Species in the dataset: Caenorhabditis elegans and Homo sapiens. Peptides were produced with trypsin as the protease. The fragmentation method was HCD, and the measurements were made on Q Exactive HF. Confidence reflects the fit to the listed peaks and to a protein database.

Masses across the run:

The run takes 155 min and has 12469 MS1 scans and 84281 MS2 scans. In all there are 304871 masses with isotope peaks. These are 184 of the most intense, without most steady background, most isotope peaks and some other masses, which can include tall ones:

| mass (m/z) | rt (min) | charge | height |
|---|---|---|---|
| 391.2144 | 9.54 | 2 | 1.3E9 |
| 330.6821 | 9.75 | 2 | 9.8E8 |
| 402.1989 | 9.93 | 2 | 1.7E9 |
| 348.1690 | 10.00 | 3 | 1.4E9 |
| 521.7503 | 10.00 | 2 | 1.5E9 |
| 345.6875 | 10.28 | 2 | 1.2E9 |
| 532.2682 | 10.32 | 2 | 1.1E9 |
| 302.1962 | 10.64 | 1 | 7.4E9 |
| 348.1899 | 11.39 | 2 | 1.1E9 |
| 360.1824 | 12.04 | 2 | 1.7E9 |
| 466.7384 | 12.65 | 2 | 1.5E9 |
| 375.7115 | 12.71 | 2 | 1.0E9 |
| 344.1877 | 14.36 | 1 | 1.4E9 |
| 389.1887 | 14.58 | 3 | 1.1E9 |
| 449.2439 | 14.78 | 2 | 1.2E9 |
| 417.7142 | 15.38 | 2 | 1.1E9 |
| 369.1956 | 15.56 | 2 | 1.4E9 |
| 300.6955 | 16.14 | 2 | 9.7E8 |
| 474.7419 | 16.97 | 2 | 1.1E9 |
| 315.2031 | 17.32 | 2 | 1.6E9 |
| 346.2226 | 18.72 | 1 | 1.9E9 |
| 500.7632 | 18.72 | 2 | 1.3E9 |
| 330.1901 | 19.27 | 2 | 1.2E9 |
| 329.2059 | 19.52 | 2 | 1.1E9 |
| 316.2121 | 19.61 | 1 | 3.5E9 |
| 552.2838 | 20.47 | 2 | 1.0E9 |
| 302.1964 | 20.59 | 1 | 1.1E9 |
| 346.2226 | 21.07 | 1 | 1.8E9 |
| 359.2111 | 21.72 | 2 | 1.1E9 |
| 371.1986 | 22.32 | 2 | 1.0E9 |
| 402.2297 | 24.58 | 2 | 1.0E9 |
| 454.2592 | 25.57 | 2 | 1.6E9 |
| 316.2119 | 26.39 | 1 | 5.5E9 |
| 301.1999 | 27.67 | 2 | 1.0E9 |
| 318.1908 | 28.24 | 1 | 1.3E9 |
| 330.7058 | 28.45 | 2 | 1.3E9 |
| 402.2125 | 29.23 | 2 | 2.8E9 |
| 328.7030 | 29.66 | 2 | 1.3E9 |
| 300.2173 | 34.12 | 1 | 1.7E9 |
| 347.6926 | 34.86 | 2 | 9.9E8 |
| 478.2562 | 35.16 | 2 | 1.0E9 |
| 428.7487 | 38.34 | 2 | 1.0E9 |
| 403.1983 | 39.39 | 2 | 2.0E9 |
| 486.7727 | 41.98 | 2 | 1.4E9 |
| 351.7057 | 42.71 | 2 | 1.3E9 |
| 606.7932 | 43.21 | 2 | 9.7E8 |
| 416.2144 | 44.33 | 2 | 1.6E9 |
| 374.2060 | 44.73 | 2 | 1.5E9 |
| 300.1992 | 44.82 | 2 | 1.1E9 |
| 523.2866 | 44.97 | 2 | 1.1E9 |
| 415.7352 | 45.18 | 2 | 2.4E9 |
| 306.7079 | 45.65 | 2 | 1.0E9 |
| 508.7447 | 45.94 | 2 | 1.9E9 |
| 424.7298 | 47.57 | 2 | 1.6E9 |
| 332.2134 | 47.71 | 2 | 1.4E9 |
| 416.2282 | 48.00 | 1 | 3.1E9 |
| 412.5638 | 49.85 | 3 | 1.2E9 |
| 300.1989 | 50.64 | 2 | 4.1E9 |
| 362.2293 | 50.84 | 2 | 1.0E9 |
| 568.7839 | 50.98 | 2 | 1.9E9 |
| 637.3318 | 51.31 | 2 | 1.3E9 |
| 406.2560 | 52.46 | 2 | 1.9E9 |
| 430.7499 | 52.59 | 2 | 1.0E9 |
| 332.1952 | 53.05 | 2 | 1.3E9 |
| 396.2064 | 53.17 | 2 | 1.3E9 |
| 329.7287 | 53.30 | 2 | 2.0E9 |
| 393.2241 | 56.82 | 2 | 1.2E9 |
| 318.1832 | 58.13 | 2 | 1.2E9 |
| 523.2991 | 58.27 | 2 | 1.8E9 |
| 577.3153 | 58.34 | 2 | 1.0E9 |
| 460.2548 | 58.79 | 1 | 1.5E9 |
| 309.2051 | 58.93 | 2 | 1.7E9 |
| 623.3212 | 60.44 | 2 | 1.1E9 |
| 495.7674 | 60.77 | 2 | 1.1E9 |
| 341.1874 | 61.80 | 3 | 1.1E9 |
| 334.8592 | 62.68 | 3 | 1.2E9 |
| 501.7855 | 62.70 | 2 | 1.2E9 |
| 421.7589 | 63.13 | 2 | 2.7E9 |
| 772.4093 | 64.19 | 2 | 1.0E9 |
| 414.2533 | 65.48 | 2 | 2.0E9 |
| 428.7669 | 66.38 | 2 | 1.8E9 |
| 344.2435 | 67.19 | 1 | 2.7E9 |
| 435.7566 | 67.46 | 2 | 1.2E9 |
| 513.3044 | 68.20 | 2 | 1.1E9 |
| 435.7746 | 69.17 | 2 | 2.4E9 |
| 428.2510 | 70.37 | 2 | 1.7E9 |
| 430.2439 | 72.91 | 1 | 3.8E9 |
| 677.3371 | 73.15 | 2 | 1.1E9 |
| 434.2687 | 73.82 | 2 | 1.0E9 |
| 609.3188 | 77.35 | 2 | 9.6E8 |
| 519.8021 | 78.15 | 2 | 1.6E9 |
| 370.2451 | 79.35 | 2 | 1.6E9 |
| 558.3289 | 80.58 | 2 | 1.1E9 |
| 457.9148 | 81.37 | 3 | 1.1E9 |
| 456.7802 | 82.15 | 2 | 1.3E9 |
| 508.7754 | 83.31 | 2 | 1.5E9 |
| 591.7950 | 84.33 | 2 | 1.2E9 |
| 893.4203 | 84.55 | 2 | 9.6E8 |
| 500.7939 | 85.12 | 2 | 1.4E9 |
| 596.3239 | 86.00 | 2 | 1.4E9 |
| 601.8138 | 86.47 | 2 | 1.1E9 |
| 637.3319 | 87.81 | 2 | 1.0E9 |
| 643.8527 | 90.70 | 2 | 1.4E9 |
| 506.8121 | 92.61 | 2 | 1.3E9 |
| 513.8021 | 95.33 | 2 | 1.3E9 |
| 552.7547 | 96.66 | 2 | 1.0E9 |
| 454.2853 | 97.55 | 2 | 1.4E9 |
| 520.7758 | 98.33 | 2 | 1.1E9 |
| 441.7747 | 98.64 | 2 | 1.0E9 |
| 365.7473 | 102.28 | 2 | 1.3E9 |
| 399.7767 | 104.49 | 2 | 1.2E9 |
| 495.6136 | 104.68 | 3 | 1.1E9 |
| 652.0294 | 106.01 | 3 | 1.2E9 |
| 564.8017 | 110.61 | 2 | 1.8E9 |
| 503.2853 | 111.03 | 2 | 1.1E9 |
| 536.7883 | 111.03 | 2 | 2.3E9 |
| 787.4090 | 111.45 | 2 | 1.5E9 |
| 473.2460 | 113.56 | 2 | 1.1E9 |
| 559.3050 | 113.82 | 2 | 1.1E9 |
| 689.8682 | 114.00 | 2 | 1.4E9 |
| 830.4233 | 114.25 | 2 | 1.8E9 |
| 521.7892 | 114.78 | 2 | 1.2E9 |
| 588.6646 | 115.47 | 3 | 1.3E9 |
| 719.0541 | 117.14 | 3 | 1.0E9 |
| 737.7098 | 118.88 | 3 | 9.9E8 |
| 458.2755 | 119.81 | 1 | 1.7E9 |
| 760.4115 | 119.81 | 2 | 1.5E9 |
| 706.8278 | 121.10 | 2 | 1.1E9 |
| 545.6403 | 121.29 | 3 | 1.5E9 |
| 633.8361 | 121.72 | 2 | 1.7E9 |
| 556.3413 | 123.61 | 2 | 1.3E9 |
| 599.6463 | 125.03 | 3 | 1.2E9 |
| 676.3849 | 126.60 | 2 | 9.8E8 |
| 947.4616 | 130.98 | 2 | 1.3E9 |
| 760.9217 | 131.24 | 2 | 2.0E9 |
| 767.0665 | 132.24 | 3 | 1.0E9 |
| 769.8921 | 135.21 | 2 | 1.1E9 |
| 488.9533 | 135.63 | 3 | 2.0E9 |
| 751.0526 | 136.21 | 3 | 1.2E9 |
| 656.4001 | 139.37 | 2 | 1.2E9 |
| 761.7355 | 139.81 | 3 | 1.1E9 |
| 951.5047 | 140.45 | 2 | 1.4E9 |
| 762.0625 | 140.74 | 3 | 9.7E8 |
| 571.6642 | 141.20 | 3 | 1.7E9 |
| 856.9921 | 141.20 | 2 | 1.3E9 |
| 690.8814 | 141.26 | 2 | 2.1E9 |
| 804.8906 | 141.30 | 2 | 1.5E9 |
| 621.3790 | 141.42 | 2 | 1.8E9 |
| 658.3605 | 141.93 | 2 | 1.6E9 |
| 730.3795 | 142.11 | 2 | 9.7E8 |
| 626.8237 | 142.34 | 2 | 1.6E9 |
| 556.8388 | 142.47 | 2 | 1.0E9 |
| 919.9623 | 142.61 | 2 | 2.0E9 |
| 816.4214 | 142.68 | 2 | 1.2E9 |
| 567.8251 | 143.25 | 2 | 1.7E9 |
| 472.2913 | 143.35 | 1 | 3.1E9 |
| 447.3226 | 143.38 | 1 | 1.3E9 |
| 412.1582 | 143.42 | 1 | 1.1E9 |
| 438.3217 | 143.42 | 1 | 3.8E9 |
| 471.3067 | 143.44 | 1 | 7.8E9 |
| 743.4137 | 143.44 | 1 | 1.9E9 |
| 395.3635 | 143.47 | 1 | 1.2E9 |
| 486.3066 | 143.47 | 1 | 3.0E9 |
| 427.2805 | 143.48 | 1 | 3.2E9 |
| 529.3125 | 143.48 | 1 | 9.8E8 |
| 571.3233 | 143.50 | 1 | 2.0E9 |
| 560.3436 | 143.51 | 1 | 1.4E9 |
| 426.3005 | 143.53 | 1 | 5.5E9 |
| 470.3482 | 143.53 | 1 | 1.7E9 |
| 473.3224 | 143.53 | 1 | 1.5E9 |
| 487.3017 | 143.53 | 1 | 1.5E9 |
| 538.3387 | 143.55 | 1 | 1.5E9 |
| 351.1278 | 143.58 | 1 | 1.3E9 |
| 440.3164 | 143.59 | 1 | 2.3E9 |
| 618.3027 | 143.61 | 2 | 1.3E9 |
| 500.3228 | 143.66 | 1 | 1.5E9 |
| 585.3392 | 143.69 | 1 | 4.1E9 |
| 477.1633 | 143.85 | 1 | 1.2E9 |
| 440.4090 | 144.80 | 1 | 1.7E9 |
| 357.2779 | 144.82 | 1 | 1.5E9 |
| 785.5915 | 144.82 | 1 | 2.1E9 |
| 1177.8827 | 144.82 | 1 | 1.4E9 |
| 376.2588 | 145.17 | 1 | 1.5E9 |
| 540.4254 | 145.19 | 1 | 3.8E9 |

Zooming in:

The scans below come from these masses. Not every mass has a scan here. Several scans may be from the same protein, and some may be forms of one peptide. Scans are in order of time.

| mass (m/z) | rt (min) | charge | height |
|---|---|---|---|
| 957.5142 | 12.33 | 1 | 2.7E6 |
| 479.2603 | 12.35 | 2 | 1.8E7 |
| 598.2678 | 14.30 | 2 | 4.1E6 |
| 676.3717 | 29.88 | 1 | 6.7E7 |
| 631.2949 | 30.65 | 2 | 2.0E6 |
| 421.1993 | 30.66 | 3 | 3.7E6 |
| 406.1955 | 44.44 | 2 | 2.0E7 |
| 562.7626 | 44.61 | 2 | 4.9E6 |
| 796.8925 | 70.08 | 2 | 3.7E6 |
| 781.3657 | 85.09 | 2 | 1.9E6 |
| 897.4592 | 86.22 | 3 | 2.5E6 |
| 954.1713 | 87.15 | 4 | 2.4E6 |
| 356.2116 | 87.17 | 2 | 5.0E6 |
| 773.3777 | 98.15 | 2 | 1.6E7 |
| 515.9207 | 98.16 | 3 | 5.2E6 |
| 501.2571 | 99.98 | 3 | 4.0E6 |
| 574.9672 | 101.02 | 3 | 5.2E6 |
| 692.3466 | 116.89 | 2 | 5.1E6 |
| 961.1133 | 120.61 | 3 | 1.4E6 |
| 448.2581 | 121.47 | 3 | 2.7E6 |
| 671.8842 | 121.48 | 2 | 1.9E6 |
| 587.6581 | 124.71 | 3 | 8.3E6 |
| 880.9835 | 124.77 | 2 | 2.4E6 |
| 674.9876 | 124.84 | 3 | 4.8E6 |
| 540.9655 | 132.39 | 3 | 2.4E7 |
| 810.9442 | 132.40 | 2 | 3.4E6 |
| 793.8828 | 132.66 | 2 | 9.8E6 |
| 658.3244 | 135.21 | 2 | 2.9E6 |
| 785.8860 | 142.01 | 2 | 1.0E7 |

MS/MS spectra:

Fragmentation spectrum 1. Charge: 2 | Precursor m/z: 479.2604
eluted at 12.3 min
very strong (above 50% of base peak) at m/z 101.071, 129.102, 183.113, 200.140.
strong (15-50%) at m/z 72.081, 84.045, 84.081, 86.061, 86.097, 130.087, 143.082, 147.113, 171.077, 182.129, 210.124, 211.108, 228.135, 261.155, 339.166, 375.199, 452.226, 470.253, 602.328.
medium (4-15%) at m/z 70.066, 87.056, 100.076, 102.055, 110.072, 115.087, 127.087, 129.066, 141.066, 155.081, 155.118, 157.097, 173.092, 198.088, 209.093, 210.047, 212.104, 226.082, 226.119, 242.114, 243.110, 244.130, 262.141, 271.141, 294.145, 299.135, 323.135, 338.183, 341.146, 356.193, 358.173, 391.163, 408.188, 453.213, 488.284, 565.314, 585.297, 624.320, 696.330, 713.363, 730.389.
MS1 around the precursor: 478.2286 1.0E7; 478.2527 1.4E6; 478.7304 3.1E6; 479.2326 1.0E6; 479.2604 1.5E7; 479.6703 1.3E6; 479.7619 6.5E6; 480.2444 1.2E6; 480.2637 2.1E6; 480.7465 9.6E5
Proposed sequence: QVQNLNNK (confidence 99%)
Marked peaks: 147.113 is y1, 261.155 is y2, 375.199 is y3, 488.284 is y4, 602.328 is y5, 730.389 is y6, 228.135 is b2, 356.193 is b3, 129.102 is y1-H2O, 130.087 is y1-NH3, 244.130 is y2-NH3, 358.173 is y3-NH3, 585.297 is y5-NH3, 713.363 is y6-NH3, 210.124 is b2-H2O, 211.108 is b2-NH3, 338.183 is b3-H2O, 339.166 is b3-NH3, 452.226 is b4-H2O, 453.213 is b4-NH3, 565.314 is b5-H2O, 101.071 is a1, 200.140 is a2, 470.253 is precursor-H2O++, 243.110 is QN internal, 72.081 is V immonium, 84.045 is Q-NH3 immonium, 84.081 is K-NH3 immonium, 86.097 is L/I immonium, 87.056 is N immonium

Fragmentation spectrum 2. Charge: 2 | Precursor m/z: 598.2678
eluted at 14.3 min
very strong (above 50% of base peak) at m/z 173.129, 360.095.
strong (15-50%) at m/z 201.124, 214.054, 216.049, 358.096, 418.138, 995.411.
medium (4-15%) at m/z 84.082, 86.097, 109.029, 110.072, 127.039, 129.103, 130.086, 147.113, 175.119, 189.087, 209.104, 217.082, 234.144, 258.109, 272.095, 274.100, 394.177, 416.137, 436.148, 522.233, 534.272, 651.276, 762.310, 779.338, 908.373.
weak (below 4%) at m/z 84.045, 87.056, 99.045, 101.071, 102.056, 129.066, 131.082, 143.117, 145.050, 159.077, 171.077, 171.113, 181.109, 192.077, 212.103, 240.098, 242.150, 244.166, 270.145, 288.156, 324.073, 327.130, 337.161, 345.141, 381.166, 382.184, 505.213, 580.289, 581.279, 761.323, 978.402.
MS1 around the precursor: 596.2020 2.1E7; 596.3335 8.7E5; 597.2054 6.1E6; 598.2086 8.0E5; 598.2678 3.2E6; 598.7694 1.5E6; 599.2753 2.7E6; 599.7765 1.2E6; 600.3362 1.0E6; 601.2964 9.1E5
Proposed sequence: SLSEQEQC[Carbamidomethyl]SK (confidence 99%)
Marked peaks: 147.113 is y1, 234.144 is y2, 394.177 is y3, 522.233 is y4, 651.276 is y5, 779.338 is y6, 908.373 is y7, 995.411 is y8, 201.124 is b2, 288.156 is b3, 129.103 is y1-H2O, 130.086 is y1-NH3, 505.213 is y4-NH3, 761.323 is y6-H2O, 762.310 is y6-NH3, 381.166 is y6-H2O++, 270.145 is b3-H2O, 173.129 is a2, 327.130 is SEQ-H2O internal, 345.141 is SEQ internal, 418.138 is EQC[Carbamidomethyl] internal, 84.045 is E-H2O immonium, 84.082 is K-NH3 immonium, 86.097 is L/I immonium, 101.071 is Q immonium, 102.056 is E immonium

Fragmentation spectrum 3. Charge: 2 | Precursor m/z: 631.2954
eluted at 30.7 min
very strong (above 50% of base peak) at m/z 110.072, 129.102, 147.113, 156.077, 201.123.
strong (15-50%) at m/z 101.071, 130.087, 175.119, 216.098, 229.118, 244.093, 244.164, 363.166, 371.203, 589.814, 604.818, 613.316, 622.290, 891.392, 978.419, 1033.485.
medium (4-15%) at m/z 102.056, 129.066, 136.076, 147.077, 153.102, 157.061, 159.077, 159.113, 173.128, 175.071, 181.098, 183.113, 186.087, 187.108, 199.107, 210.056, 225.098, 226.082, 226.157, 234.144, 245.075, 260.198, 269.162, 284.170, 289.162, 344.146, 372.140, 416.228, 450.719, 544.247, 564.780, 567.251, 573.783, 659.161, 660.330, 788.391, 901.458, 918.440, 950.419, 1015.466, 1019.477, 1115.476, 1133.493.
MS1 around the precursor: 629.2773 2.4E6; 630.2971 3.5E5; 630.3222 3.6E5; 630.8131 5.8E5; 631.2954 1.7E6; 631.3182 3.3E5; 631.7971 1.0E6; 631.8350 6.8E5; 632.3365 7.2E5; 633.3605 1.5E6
Proposed sequence: DIDEFRDSHK (confidence 99%)
Marked peaks: 147.113 is y1, 284.170 is y2, 371.203 is y3, 918.440 is y7, 1033.485 is y8, 573.783 is y9++, 229.118 is b2, 344.146 is b3, 891.392 is b7, 978.419 is b8, 1115.476 is b9, 129.102 is y1-H2O, 130.087 is y1-NH3, 450.719 is y7-H2O++, 1015.466 is y8-H2O, 564.780 is y9-H2O++, 201.123 is a2, 950.419 is a8, 622.290 is precursor-H2O++, 102.056 is E immonium, 110.072 is H immonium

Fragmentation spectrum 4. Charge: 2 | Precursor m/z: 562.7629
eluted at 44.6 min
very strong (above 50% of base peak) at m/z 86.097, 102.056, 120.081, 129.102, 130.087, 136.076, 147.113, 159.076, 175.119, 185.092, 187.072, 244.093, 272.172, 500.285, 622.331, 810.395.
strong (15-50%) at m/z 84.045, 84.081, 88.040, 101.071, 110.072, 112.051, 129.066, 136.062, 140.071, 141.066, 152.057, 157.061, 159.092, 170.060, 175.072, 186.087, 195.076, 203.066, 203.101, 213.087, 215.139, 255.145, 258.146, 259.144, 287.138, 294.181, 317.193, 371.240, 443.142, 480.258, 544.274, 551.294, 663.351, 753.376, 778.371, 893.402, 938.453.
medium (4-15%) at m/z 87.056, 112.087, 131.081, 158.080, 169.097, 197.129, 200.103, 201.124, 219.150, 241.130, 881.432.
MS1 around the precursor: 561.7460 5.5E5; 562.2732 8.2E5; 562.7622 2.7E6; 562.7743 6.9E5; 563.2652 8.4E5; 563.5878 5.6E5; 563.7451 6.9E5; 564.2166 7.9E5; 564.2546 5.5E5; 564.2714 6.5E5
Proposed sequence: GEGAGMAAYAAR (confidence 99%)
Marked peaks: 175.119 is y1, 317.193 is y3, 480.258 is y4, 551.294 is y5, 622.331 is y6, 753.376 is y7, 810.395 is y8, 881.432 is y9, 938.453 is y10, 187.072 is b2, 244.093 is b3, 159.076 is a2, 186.087 is GAG internal, 84.045 is E-H2O immonium, 102.056 is E immonium, 112.087 is R-NH3 immonium, 136.076 is Y immonium
Likely also present: ETDDYEVPR, 2+, precursor 562.25. Ions: 272.172 is y2, 371.240 is y3, 500.285 is y4, 663.351 is y5, 778.371 is y6, 893.402 is y7

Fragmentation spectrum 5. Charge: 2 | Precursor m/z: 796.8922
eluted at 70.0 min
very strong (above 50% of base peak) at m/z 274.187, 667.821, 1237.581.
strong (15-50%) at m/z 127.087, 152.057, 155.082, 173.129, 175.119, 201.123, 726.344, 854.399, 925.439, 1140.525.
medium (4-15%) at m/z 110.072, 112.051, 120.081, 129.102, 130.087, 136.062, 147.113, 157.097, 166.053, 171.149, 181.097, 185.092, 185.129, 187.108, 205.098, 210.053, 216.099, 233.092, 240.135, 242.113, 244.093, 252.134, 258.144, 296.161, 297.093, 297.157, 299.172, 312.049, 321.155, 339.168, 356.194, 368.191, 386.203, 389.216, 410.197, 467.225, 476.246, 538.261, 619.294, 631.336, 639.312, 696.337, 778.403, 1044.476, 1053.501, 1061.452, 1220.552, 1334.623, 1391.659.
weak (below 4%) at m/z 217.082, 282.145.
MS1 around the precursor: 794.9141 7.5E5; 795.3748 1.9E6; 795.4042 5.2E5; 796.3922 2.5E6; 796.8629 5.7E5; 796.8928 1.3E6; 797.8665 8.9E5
Proposed sequence: unknown

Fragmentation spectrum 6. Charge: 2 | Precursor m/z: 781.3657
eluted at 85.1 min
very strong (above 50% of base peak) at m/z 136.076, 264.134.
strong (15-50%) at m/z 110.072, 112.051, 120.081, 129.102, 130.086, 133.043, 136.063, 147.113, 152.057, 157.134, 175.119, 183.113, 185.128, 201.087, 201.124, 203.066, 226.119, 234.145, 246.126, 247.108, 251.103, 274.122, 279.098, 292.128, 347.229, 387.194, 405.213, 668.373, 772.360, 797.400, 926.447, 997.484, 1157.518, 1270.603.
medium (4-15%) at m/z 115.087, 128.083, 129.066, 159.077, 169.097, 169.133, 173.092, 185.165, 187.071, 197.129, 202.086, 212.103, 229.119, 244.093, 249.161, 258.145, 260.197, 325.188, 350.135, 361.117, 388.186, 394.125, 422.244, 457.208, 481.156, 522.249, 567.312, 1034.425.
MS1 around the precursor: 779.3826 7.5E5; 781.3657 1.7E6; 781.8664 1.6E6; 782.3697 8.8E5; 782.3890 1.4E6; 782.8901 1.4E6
Proposed sequence: QYLC[Carbamidomethyl]AEETGYLSK (confidence 99%)
Marked peaks: 147.113 is y1, 234.145 is y2, 347.229 is y3, 567.312 is y5, 797.400 is y7, 926.447 is y8, 997.484 is y9, 1157.518 is y10, 1270.603 is y11, 292.128 is b2, 405.213 is b3, 129.102 is y1-H2O, 130.086 is y1-NH3, 274.122 is b2-H2O, 388.186 is b3-NH3, 1034.425 is b9-H2O, 264.134 is a2, 772.360 is precursor-H2O++, 159.077 is TG internal, 173.092 is AE-CO internal, 183.113 is LS-H2O internal, 201.087 is AE internal, 201.124 is LS internal, 361.117 is C[Carbamidomethyl]AE internal, 133.043 is C(cam) immonium, 136.076 is Y immonium

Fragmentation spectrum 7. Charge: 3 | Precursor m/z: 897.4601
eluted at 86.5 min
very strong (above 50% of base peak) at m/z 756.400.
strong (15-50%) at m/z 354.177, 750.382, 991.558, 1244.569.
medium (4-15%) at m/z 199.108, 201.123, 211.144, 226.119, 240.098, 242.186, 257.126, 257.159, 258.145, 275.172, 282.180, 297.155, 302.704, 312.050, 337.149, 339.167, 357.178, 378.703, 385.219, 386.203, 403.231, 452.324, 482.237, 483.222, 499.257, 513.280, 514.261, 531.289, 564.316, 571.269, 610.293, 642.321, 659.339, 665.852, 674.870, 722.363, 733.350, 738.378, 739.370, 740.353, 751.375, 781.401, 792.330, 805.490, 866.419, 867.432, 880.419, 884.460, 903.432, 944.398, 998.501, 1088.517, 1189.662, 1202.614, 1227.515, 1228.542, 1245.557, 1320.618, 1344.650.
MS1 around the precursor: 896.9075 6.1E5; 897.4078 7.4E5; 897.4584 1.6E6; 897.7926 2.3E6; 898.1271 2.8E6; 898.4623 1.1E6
Proposed sequence: KLPIGPAQGEPTGTVDMNQPQQQQK (confidence 99%)
Marked peaks: 275.172 is y2, 403.231 is y3, 531.289 is y4, 659.339 is y5, 756.400 is y6, 378.703 is y6++, 884.460 is y7, 998.501 is y8, 1244.569 is y10, 242.186 is b2, 452.324 is b4, 805.490 is b8, 991.558 is b10, 1189.662 is b12, 257.159 is y2-H2O, 258.145 is y2-NH3, 385.219 is y3-H2O, 386.203 is y3-NH3, 513.280 is y4-H2O, 514.261 is y4-NH3, 642.321 is y5-NH3, 739.370 is y6-NH3, 867.432 is y7-NH3, 665.852 is b14-NH3++, 199.108 is PT internal, 201.123 is TV internal, 211.144 is LP internal, 226.119 is QP internal, 257.126 is QQ internal, 297.155 is PAQ internal, 354.177 is QPQ internal, 357.178 is PTGT internal, 482.237 is QPQQ internal, 483.222 is PAQGE internal, 564.316 is PIGPAQ internal, 571.269 is PTGTVD internal, 610.293 is PQQQQ internal

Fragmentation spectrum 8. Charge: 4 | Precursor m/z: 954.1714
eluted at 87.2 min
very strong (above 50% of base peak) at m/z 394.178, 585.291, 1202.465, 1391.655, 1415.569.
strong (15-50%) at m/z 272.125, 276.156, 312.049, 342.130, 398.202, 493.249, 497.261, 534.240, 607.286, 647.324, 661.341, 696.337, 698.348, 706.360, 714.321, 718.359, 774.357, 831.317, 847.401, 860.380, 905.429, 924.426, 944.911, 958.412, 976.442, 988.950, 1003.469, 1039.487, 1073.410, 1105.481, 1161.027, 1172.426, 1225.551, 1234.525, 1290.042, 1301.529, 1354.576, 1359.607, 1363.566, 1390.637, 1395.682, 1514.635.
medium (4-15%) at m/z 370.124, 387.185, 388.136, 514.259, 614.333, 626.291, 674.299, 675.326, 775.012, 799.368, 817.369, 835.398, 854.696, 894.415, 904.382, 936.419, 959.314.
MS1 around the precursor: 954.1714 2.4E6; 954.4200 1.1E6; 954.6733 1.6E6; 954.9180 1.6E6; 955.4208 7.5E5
Proposed sequence: SPSPSPHEGSPTGIEHHLETQDEEEEEEALEEEK picked at isotope +1 (confidence 90%)
Marked peaks: 276.156 is y2, 534.240 is y4, 647.324 is y5, 718.359 is y6, 847.401 is y7, 976.442 is y8, 1105.481 is y9, 1234.525 is y10, 1363.566 is y11, 272.125 is b3, 799.368 is b16++, 924.426 is b18++, 988.950 is b19++, 1039.487 is b20++, 1161.027 is b22++, 774.357 is b22+++, 1225.551 is b23++, 817.369 is b23+++, 1290.042 is b24++, 860.380 is b24+++, 1354.576 is b25++, 387.185 is y3-H2O, 370.124 is EEE-H2O internal, 388.136 is EEE internal

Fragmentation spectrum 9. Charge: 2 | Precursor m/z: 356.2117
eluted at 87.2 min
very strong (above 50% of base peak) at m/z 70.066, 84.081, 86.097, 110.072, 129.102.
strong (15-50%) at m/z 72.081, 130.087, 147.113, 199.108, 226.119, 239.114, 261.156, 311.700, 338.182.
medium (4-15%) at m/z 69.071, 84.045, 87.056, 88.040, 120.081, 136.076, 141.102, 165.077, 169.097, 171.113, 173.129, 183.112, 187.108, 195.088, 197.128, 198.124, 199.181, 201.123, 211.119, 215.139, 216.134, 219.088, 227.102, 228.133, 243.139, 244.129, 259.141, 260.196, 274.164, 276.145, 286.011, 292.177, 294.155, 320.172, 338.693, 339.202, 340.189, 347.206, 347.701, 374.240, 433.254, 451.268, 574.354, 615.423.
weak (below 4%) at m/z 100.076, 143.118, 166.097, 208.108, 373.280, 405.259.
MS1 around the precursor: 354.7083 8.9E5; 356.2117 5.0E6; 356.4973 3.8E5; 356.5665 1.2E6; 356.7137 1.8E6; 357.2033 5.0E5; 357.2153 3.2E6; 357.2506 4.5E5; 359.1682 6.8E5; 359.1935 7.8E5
Proposed sequence: HISIGGK (confidence 90%)
Marked peaks: 147.113 is y1, 261.156 is y3, 374.240 is y4, 574.354 is y6, 338.182 is b3, 451.268 is b4, 129.102 is y1-H2O, 130.087 is y1-NH3, 187.108 is y2-NH3, 244.129 is y3-NH3, 320.172 is b3-H2O, 433.254 is b4-H2O, 347.206 is precursor-H2O++, 347.701 is precursor-NH3++, 143.118 is IG-CO internal, 171.113 is IG internal, 173.129 is IS-CO internal, 183.112 is IS-H2O internal, 201.123 is IS internal, 228.133 is IGG internal, 84.081 is K-NH3 immonium, 86.097 is L/I immonium, 110.072 is H immonium

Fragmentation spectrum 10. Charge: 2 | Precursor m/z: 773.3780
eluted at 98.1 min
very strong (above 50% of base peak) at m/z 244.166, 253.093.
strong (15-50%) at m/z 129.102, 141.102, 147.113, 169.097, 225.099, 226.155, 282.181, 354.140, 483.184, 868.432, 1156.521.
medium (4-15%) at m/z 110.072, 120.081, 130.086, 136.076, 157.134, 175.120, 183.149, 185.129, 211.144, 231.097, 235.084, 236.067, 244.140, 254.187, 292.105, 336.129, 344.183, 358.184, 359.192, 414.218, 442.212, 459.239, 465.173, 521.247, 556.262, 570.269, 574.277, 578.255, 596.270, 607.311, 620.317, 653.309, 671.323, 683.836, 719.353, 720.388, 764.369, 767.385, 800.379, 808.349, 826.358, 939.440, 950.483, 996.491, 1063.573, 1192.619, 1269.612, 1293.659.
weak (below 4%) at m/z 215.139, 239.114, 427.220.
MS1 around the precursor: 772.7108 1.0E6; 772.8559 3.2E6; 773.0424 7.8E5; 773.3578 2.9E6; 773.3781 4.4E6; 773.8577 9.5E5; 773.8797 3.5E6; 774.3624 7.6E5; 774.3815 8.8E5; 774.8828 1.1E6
Proposed sequence: DHTEITEITFDPK (confidence 99%)
Marked peaks: 147.113 is y1, 244.166 is y2, 359.192 is y3, 607.311 is y5, 720.388 is y6, 950.483 is y8, 1063.573 is y9, 1192.619 is y10, 1293.659 is y11, 253.093 is b2, 354.140 is b3, 483.184 is b4, 596.270 is b5, 826.358 is b7, 939.440 is b8, 129.102 is y1-H2O, 130.086 is y1-NH3, 226.155 is y2-H2O, 235.084 is b2-H2O, 336.129 is b3-H2O, 465.173 is b4-H2O, 578.255 is b5-H2O, 808.349 is b7-H2O, 225.099 is a2, 764.369 is precursor-H2O++, 215.139 is IT internal, 231.097 is TE internal, 239.114 is HT internal, 344.183 is TEI internal, 110.072 is H immonium, 120.081 is F immonium

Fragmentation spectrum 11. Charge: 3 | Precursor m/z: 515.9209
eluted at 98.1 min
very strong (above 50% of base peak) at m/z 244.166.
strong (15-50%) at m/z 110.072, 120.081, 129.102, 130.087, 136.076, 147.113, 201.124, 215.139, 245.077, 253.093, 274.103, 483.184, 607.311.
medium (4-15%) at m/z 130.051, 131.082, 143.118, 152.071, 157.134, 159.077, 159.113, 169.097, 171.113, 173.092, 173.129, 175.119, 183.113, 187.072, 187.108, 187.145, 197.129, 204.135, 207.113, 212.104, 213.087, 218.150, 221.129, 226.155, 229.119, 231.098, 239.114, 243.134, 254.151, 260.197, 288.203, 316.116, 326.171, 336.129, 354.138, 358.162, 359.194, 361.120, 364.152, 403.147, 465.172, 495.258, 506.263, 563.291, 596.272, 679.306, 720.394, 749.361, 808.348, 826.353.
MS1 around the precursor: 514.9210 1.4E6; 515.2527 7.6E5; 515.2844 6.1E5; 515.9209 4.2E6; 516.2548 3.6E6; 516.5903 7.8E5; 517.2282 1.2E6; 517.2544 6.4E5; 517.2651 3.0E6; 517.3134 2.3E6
The same neutral mass as scan 10, in a different charge state and at about the same time. Shared peaks include that scan's b4, b5, b7, y1, y2, y3, y5 and y6.
Proposed sequence: DHTEITEITFDPK (confidence 99%)
Marked peaks: 147.113 is y1, 244.166 is y2, 359.194 is y3, 506.263 is y4, 607.311 is y5, 720.394 is y6, 253.093 is b2, 354.138 is b3, 483.184 is b4, 596.272 is b5, 826.353 is b7, 129.102 is y1-H2O, 130.087 is y1-NH3, 226.155 is y2-H2O, 336.129 is b3-H2O, 465.172 is b4-H2O, 679.306 is b6-H2O, 808.348 is b7-H2O, 187.145 is IT-CO internal, 197.129 is IT-H2O internal, 213.087 is DP internal, 215.139 is IT internal, 231.098 is TE internal, 239.114 is HT internal, 243.134 is EI internal, 364.152 is TFD internal, 110.072 is H immonium, 120.081 is F immonium

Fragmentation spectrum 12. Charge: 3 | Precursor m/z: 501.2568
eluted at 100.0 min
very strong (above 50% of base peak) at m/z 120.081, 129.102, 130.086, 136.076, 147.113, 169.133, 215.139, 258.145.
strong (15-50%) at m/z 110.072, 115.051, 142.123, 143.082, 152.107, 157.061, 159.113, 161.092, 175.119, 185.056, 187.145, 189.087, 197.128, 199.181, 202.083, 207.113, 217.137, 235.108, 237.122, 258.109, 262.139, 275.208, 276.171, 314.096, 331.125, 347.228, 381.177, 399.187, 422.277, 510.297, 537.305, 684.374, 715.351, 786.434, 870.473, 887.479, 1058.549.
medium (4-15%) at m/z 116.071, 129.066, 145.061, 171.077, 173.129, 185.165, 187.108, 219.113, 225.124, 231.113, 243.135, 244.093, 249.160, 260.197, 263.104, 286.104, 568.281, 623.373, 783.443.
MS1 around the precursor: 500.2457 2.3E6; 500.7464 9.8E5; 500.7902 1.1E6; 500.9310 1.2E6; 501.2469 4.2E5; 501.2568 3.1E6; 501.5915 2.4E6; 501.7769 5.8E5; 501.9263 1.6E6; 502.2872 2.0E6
Proposed sequence: SNELSTSVFDFKK (confidence 99%)
Marked peaks: 147.113 is y1, 275.208 is y2, 422.277 is y3, 537.305 is y4, 684.374 is y5, 783.443 is y6, 870.473 is y7, 1058.549 is y9, 202.083 is b2, 331.125 is b3, 129.102 is y1-H2O, 130.086 is y1-NH3, 185.056 is b2-NH3, 314.096 is b3-NH3, 120.081 is F immonium

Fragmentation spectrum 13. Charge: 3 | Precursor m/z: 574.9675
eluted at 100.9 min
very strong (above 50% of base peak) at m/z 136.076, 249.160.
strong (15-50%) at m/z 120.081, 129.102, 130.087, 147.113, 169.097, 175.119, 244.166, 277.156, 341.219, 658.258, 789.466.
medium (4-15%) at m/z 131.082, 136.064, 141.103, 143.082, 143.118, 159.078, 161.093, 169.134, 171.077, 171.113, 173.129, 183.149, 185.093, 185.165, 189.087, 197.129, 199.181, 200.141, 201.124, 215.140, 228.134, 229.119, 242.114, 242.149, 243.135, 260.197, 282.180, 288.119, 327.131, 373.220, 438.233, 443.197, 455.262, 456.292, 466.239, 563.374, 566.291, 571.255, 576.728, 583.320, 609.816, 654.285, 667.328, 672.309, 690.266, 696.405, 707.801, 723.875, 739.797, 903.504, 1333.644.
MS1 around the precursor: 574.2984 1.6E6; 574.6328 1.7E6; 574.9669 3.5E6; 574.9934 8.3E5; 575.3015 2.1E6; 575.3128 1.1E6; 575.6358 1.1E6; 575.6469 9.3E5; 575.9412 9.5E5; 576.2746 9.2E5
Proposed sequence: IYIDSNNNPERFLK (confidence 99%)
Marked peaks: 147.113 is y1, 260.197 is y2, 563.374 is y4, 789.466 is y6, 903.504 is y7, 566.291 is y9++, 609.816 is y10++, 1333.644 is y11, 667.328 is y11++, 723.875 is y12++, 277.156 is b2, 129.102 is y1-H2O, 130.087 is y1-NH3, 249.160 is a2, 201.124 is ID-CO internal, 229.119 is ID internal, 120.081 is F immonium, 136.076 is Y immonium

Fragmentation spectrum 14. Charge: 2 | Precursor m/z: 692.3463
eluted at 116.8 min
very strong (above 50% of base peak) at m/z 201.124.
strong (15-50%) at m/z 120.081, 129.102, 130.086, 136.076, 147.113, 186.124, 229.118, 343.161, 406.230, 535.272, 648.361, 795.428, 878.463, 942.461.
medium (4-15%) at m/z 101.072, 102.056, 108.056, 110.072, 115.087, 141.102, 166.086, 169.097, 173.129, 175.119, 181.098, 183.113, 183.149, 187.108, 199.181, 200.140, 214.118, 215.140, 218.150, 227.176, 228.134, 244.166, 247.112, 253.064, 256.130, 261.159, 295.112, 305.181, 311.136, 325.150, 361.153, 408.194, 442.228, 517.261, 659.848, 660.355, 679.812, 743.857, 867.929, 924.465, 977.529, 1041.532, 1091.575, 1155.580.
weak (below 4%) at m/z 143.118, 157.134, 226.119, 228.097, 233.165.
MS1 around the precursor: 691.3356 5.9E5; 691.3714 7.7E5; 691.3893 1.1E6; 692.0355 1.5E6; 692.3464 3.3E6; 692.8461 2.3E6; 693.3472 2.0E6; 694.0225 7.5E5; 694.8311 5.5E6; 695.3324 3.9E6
Proposed sequence: DLNVM[Oxidation]FIETSAK (confidence 99%)
Marked peaks: 147.113 is y1, 218.150 is y2, 305.181 is y3, 406.230 is y4, 535.272 is y5, 648.361 is y6, 795.428 is y7, 942.461 is y8, 1041.532 is y9, 1155.580 is y10, 229.118 is b2, 343.161 is b3, 442.228 is b4, 129.102 is y1-H2O, 130.086 is y1-NH3, 200.140 is y2-H2O, 517.261 is y5-H2O, 878.463 is y8-CH4SO, 977.529 is y9-CH4SO, 1091.575 is y10-CH4SO, 325.150 is b3-H2O, 201.124 is a2, 186.124 is NV-CO internal, 214.118 is NV internal, 228.134 is LN internal, 233.165 is FI-CO internal, 247.112 is VM[Oxidation] internal, 261.159 is FI internal, 295.112 is M[Oxidation]F internal, 361.153 is NVM[Oxidation] internal, 408.194 is M[Oxidation]FI internal, 102.056 is E immonium, 120.081 is F immonium

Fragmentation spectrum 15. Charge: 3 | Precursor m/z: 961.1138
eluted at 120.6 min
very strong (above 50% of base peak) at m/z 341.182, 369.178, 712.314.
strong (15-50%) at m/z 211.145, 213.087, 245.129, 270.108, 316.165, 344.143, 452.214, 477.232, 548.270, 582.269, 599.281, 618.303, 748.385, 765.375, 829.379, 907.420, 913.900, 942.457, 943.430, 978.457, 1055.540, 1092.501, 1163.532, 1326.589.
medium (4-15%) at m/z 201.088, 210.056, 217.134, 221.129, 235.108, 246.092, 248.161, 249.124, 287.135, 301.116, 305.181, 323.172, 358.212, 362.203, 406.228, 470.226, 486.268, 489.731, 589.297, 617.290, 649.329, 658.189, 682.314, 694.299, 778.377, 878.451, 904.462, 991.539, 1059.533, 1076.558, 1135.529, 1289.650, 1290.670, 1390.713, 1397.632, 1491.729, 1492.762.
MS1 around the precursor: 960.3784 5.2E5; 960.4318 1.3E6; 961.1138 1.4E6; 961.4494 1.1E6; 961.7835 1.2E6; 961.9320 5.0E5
Proposed sequence: RTVEYEEANAYAEDNALLFM[Oxidation]ETSAK (confidence 99%)
Marked peaks: 305.181 is y3, 406.228 is y4, 682.314 is y6, 829.379 is y7, 942.457 is y8, 1055.540 is y9, 486.268 is b4, 649.329 is b5, 778.377 is b6, 907.420 is b7, 978.457 is b8, 489.731 is b8++, 1092.501 is b9, 1163.532 is b10, 582.269 is b10++, 1326.589 is b11, 1397.632 is b12, 913.900 is b16++, 765.375 is y7-CH4SO, 1491.729 is y14-CH4SO, 943.430 is y17-H2O++, 316.165 is b5-H2O++, 301.116 is DNA internal

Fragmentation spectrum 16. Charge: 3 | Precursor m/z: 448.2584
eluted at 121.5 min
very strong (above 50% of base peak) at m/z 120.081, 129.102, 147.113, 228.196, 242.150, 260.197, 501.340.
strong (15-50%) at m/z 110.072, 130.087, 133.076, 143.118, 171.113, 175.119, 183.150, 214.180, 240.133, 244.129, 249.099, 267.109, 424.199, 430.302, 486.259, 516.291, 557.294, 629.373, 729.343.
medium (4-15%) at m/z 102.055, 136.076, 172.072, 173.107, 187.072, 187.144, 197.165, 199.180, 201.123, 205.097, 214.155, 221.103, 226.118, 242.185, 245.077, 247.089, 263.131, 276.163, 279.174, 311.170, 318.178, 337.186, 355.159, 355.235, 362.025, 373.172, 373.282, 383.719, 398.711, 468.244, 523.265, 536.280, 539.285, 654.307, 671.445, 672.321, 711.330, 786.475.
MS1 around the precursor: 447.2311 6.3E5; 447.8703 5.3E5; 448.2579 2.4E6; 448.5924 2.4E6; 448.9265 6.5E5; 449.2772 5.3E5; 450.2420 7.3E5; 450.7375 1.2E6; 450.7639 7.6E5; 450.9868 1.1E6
Proposed sequence: KDELADGIAGILK (confidence 99%)
Marked peaks: 147.113 is y1, 260.197 is y2, 373.282 is y3, 187.144 is y3++, 430.302 is y4, 501.340 is y5, 671.445 is y7, 786.475 is y8, 244.129 is b2, 373.172 is b3, 486.259 is b4, 557.294 is b5, 672.321 is b6, 729.343 is b7, 129.102 is y1-H2O, 130.087 is y1-NH3, 242.185 is y2-H2O, 226.118 is b2-H2O, 355.159 is b3-H2O, 468.244 is b4-H2O, 539.285 is b5-H2O, 654.307 is b6-H2O, 711.330 is b7-H2O, 143.118 is GI-CO internal, 171.113 is GI internal, 187.072 is AD internal, 242.150 is GIA internal, 245.077 is DE internal, 355.235 is IAGI internal, 102.055 is E immonium

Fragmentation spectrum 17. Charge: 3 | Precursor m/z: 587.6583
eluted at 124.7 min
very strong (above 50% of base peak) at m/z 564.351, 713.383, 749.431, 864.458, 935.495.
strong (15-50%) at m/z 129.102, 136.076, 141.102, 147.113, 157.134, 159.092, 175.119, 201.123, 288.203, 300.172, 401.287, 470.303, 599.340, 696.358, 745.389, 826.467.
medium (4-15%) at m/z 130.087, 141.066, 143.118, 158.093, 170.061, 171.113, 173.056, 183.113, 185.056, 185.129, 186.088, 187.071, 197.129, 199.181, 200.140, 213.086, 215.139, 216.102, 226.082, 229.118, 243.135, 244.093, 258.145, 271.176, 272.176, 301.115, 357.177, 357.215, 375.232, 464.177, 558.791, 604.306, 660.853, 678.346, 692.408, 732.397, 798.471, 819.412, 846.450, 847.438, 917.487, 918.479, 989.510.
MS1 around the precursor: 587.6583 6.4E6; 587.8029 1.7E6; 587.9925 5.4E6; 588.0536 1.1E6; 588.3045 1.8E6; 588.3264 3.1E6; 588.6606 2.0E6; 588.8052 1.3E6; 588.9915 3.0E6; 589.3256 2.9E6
Proposed sequence: KVELENIADGQYLLR (confidence 99%)
Marked peaks: 175.119 is y1, 288.203 is y2, 401.287 is y3, 564.351 is y4, 692.408 is y5, 749.431 is y6, 864.458 is y7, 935.495 is y8, 357.215 is b3, 599.340 is b5, 300.172 is b5++, 713.383 is b6, 826.467 is b7, 158.093 is y1-NH3, 271.176 is y2-NH3, 732.397 is y6-NH3, 846.450 is y7-H2O, 847.438 is y7-NH3, 917.487 is y8-H2O, 696.358 is b6-NH3, 798.471 is a7, 157.134 is IA-CO internal, 173.056 is DG internal, 185.129 is IA internal, 186.088 is GQ internal, 187.071 is AD internal, 201.123 is VE-CO internal, 215.139 is EL-CO internal, 226.082 is EN-H2O internal, 229.118 is VE internal, 243.135 is EL internal, 244.093 is EN internal, 301.115 is DGQ internal, 357.177 is LEN internal, 464.177 is DGQY internal, 136.076 is Y immonium

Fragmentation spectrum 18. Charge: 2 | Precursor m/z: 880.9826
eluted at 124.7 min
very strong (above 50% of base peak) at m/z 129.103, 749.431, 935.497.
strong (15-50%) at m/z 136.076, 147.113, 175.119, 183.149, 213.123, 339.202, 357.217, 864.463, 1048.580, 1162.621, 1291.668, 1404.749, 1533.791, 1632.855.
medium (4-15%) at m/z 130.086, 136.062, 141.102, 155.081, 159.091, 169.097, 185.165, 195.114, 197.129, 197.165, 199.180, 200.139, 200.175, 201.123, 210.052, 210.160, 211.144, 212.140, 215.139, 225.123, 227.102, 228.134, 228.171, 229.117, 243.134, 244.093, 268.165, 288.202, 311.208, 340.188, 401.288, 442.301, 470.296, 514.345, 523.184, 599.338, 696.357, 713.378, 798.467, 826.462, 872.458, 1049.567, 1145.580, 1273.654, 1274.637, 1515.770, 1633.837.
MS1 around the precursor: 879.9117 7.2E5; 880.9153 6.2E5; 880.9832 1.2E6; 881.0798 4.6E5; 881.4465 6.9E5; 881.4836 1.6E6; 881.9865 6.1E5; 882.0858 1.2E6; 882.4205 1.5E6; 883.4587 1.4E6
Same neutral mass as scan 17, in a different charge state and at about the same time. The peaks in common include that scan's b6, b7, y1, y2, y3, y6, y7 and y8.
Proposed sequence: KVELENIADGQYLLR (confidence 99%)
Marked peaks: 175.119 is y1, 288.202 is y2, 401.288 is y3, 749.431 is y6, 864.463 is y7, 935.497 is y8, 1048.580 is y9, 1162.621 is y10, 1291.668 is y11, 1404.749 is y12, 1533.791 is y13, 1632.855 is y14, 228.171 is b2, 357.217 is b3, 470.296 is b4, 599.338 is b5, 713.378 is b6, 826.462 is b7, 1145.580 is y10-NH3, 1273.654 is y11-H2O, 1274.637 is y11-NH3, 1515.770 is y13-H2O, 210.160 is b2-H2O, 211.144 is b2-NH3, 339.202 is b3-H2O, 340.188 is b3-NH3, 696.357 is b6-NH3, 200.175 is a2, 442.301 is a4, 798.467 is a7, 872.458 is precursor-NH3++, 200.139 is NI-CO internal, 201.123 is VE-CO internal, 215.139 is EL-CO internal, 225.123 is EL-H2O internal, 228.134 is NI internal, 229.117 is VE internal, 243.134 is EL internal, 244.093 is EN internal, 136.076 is Y immonium

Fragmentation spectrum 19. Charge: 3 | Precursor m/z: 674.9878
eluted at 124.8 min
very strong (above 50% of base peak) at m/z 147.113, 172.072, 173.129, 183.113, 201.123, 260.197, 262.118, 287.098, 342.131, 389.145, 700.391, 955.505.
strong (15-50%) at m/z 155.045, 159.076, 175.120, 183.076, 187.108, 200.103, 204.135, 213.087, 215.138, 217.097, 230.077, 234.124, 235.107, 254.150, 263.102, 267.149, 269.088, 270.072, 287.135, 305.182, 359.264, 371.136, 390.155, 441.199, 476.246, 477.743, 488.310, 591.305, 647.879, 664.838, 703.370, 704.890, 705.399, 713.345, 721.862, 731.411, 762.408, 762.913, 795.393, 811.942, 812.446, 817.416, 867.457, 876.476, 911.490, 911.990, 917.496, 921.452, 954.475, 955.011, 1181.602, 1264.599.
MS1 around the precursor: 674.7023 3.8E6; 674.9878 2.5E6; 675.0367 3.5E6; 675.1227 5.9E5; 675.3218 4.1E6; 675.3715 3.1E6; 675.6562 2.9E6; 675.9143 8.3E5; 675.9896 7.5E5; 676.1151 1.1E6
Proposed sequence: GNDFFNFGGLHNNLGNTGK (confidence 99%)
Marked peaks: 147.113 is y1, 204.135 is y2, 305.182 is y3, 476.246 is y5, 703.370 is y7, 817.416 is y8, 954.475 is y9, 477.743 is y9++, 1181.602 is y12, 591.305 is y12++, 664.838 is y13++, 721.862 is y14++, 795.393 is y15++, 172.072 is b2, 287.098 is b3, 187.108 is y2-NH3, 713.345 is y14-NH3++, 155.045 is b2-NH3, 269.088 is b3-H2O, 270.072 is b3-NH3, 262.118 is FGG internal

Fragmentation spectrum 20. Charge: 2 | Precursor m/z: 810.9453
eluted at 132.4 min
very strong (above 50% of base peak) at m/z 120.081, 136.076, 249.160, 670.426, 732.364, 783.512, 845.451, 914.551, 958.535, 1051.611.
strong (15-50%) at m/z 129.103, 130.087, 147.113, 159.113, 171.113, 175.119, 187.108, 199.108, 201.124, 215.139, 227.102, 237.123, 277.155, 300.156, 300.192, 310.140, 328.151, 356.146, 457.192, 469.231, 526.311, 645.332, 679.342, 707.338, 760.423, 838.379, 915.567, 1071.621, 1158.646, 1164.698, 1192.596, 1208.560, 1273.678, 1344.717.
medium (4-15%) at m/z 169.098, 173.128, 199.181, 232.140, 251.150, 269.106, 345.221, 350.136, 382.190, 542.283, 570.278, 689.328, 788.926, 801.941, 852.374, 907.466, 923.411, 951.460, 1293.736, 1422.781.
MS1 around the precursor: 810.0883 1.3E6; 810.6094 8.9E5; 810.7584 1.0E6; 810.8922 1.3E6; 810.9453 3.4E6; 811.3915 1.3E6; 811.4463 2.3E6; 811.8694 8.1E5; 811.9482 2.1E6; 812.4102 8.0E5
Proposed sequence: TPEELHMLPAITLR (confidence 99%)
Marked peaks: 175.119 is y1, 670.426 is y6, 783.512 is y7, 914.551 is y8, 1051.611 is y9, 526.311 is y9++, 1164.698 is y10, 1293.736 is y11, 1422.781 is y12, 760.423 is y13++, 199.108 is b2, 328.151 is b3, 457.192 is b4, 570.278 is b5, 707.338 is b6, 838.379 is b7, 951.460 is b8, 310.140 is b3-H2O, 689.328 is b6-H2O, 171.113 is a2, 300.156 is a3, 542.283 is a5, 679.342 is a6, 801.941 is precursor-H2O++, 169.098 is PA internal, 215.139 is IT internal, 227.102 is PE internal, 251.150 is LH internal, 269.106 is HM internal, 356.146 is PEE internal, 382.190 is LHM internal, 469.231 is PEEL internal

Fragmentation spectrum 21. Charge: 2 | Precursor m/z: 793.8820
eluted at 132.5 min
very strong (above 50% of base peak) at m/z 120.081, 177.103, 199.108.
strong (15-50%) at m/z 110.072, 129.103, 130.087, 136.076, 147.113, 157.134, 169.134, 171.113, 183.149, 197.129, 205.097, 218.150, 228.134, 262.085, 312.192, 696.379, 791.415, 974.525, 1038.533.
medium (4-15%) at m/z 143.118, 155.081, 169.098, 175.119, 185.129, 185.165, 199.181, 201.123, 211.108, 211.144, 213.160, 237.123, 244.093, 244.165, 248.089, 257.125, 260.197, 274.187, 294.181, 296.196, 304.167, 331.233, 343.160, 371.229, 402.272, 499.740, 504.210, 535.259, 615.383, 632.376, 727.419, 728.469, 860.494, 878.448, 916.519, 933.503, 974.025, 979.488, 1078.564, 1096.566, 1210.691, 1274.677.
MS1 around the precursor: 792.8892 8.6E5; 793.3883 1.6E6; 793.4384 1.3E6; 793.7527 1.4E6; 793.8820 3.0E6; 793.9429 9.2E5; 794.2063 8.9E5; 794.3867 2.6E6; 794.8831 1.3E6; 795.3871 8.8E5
Proposed sequence: TSM[Oxidation]NVNDIFM[Oxidation]AIAK (confidence 90%)
Marked peaks: 147.113 is y1, 218.150 is y2, 331.233 is y3, 402.272 is y4, 696.379 is y6, 1038.533 is y9, 129.103 is y1-H2O, 130.087 is y1-NH3, 201.123 is y2-NH3, 632.376 is y6-CH4SO, 860.494 is y8-CH4SO, 343.160 is NDI internal, 120.081 is F immonium

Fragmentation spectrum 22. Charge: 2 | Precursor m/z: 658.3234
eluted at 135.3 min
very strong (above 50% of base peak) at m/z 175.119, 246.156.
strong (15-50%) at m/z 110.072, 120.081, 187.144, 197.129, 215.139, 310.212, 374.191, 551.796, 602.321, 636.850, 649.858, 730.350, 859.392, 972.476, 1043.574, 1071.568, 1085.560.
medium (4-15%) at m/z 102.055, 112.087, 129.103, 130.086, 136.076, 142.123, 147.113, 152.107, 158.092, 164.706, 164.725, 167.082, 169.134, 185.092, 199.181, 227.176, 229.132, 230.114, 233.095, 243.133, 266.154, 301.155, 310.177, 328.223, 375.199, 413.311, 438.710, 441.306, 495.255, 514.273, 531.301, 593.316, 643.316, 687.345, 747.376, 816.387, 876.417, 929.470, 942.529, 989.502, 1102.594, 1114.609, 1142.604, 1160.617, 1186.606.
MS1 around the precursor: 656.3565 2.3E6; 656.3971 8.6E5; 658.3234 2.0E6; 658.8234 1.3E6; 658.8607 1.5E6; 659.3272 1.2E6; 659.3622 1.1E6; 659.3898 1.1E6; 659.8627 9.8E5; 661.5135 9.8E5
Proposed sequence: EMFSNVFNSIK (confidence 30%) / TLIPC[Carbamidomethyl]YEEYK (confidence 5%) / another sequence or form (confidence 65%)
The evidence is split between these peptides.
Marked peaks (first sequence): 147.113 is y1, 1186.606 is y10, 129.103 is y1-H2O, 130.086 is y1-NH3, 102.055 is a1, 233.095 is a2, 120.081 is F immonium

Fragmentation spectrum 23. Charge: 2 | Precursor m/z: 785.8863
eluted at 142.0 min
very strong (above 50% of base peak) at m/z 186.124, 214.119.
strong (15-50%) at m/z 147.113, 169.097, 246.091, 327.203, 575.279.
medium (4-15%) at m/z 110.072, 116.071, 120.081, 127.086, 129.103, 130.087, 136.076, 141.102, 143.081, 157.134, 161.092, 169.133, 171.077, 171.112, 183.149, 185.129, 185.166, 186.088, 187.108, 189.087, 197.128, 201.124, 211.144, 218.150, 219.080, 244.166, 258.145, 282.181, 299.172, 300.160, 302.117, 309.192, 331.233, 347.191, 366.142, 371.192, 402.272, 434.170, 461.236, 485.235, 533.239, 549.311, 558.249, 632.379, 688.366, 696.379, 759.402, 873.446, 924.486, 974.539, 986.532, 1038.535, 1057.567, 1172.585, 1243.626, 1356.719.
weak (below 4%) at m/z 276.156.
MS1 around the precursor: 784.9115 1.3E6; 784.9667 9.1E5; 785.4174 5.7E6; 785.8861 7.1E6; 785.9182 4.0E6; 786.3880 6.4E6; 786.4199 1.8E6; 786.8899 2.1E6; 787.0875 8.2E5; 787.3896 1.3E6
Compared with scan 21, this peptide measures about 15.99 Da lighter. Recurring here: scan 21's y1, y2, y3, y4, y6 and y9.
Proposed sequence: TSMNVNDIFM[Oxidation]AIAK (confidence 99%)
Marked peaks: 147.113 is y1, 218.150 is y2, 331.233 is y3, 402.272 is y4, 549.311 is y5, 696.379 is y6, 924.486 is y8, 1038.535 is y9, 189.087 is b2, 434.170 is b4, 533.239 is b5, 129.103 is y1-H2O, 130.087 is y1-NH3, 201.124 is y2-NH3, 632.379 is y6-CH4SO, 171.077 is b2-H2O, 302.117 is b3-H2O, 161.092 is a2, 120.081 is F immonium

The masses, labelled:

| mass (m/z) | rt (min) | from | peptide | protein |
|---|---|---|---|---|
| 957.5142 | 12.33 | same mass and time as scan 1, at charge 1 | QVQNLNNK | chc-1 |
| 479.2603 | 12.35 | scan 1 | QVQNLNNK | chc-1 |
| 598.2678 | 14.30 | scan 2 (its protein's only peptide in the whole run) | SLSEQEQC[Carbamidomethyl]SK | ndg-4 (rests on one peptide) |
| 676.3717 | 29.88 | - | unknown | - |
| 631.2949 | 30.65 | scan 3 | DIDEFRDSHK | tag-280 |
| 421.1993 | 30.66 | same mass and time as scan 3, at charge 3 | DIDEFRDSHK | tag-280 |
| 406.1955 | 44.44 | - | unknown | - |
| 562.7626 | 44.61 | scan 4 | GEGAGMAAYAAR | let-504 |
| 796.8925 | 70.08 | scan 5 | unknown | - |
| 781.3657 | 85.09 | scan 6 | QYLC[Carbamidomethyl]AEETGYLSK | emc-3 |
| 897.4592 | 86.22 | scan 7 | KLPIGPAQGEPTGTVDMNQPQQQQK | rab-5 |
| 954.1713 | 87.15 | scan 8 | SPSPSPHEGSPTGIEHHLETQDEEEEEEALEEEK picked at isotope +1 | pcyt-1 |
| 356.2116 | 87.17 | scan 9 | HISIGGK | MET |
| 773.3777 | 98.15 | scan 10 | DHTEITEITFDPK | msra-1 |
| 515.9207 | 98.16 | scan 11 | DHTEITEITFDPK | msra-1 |
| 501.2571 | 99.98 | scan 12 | SNELSTSVFDFKK | plin-1 |
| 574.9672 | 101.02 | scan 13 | IYIDSNNNPERFLK | chc-1 |
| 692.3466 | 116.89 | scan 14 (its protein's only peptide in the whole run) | DLNVM[Oxidation]FIETSAK | rab-6.1 (rests on one peptide) |
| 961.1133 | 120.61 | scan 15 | RTVEYEEANAYAEDNALLFM[Oxidation]ETSAK | rab-5 |
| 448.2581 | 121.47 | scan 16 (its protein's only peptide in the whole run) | KDELADGIAGILK | Ribonuclease P protein subunit p30 (V6CJB4) (rests on one peptide) |
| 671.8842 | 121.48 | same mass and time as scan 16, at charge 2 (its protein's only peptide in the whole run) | KDELADGIAGILK | Ribonuclease P protein subunit p30 (V6CJB4) (rests on one peptide) |
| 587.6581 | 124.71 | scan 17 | KVELENIADGQYLLR | emc-3 |
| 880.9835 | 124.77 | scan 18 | KVELENIADGQYLLR | emc-3 |
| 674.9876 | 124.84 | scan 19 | GNDFFNFGGLHNNLGNTGK | clp-4 |
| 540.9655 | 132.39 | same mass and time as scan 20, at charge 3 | TPEELHMLPAITLR | tag-280 |
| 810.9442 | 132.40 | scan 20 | TPEELHMLPAITLR | tag-280 |
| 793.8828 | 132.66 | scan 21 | TSM[Oxidation]NVNDIFM[Oxidation]AIAK | rab-5 |
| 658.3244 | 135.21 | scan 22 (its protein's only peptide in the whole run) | EMFSNVFNSIK (only a guess) | tag-209, if the peptide is right (rests on one peptide) |
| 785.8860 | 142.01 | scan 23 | TSMNVNDIFM[Oxidation]AIAK | rab-5 |

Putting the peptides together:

- Scans 1 and 13: 2 peptides of Probable clathrin heavy chain 1 (chc-1, P34574). These scans cover residues 884-897 and 1456-1463 of its 1681 residues.
- Scans 3 and 20: 2 peptides of Transmembrane protein (tag-280, Q9U3J2). These scans cover residues 113-136 of its 137 residues.
- Scans 6, 17 and 18: 2 peptides of ER membrane protein complex subunit 3 (emc-3, Q9U1X6). These scans cover residues 41-55 and 76-88 of its 234 residues.
- Scans 7, 15, 21 and 23: 3 peptides of small monomeric GTPase (rab-5, P91857). These scans cover residues 140-203 of its 208 residues.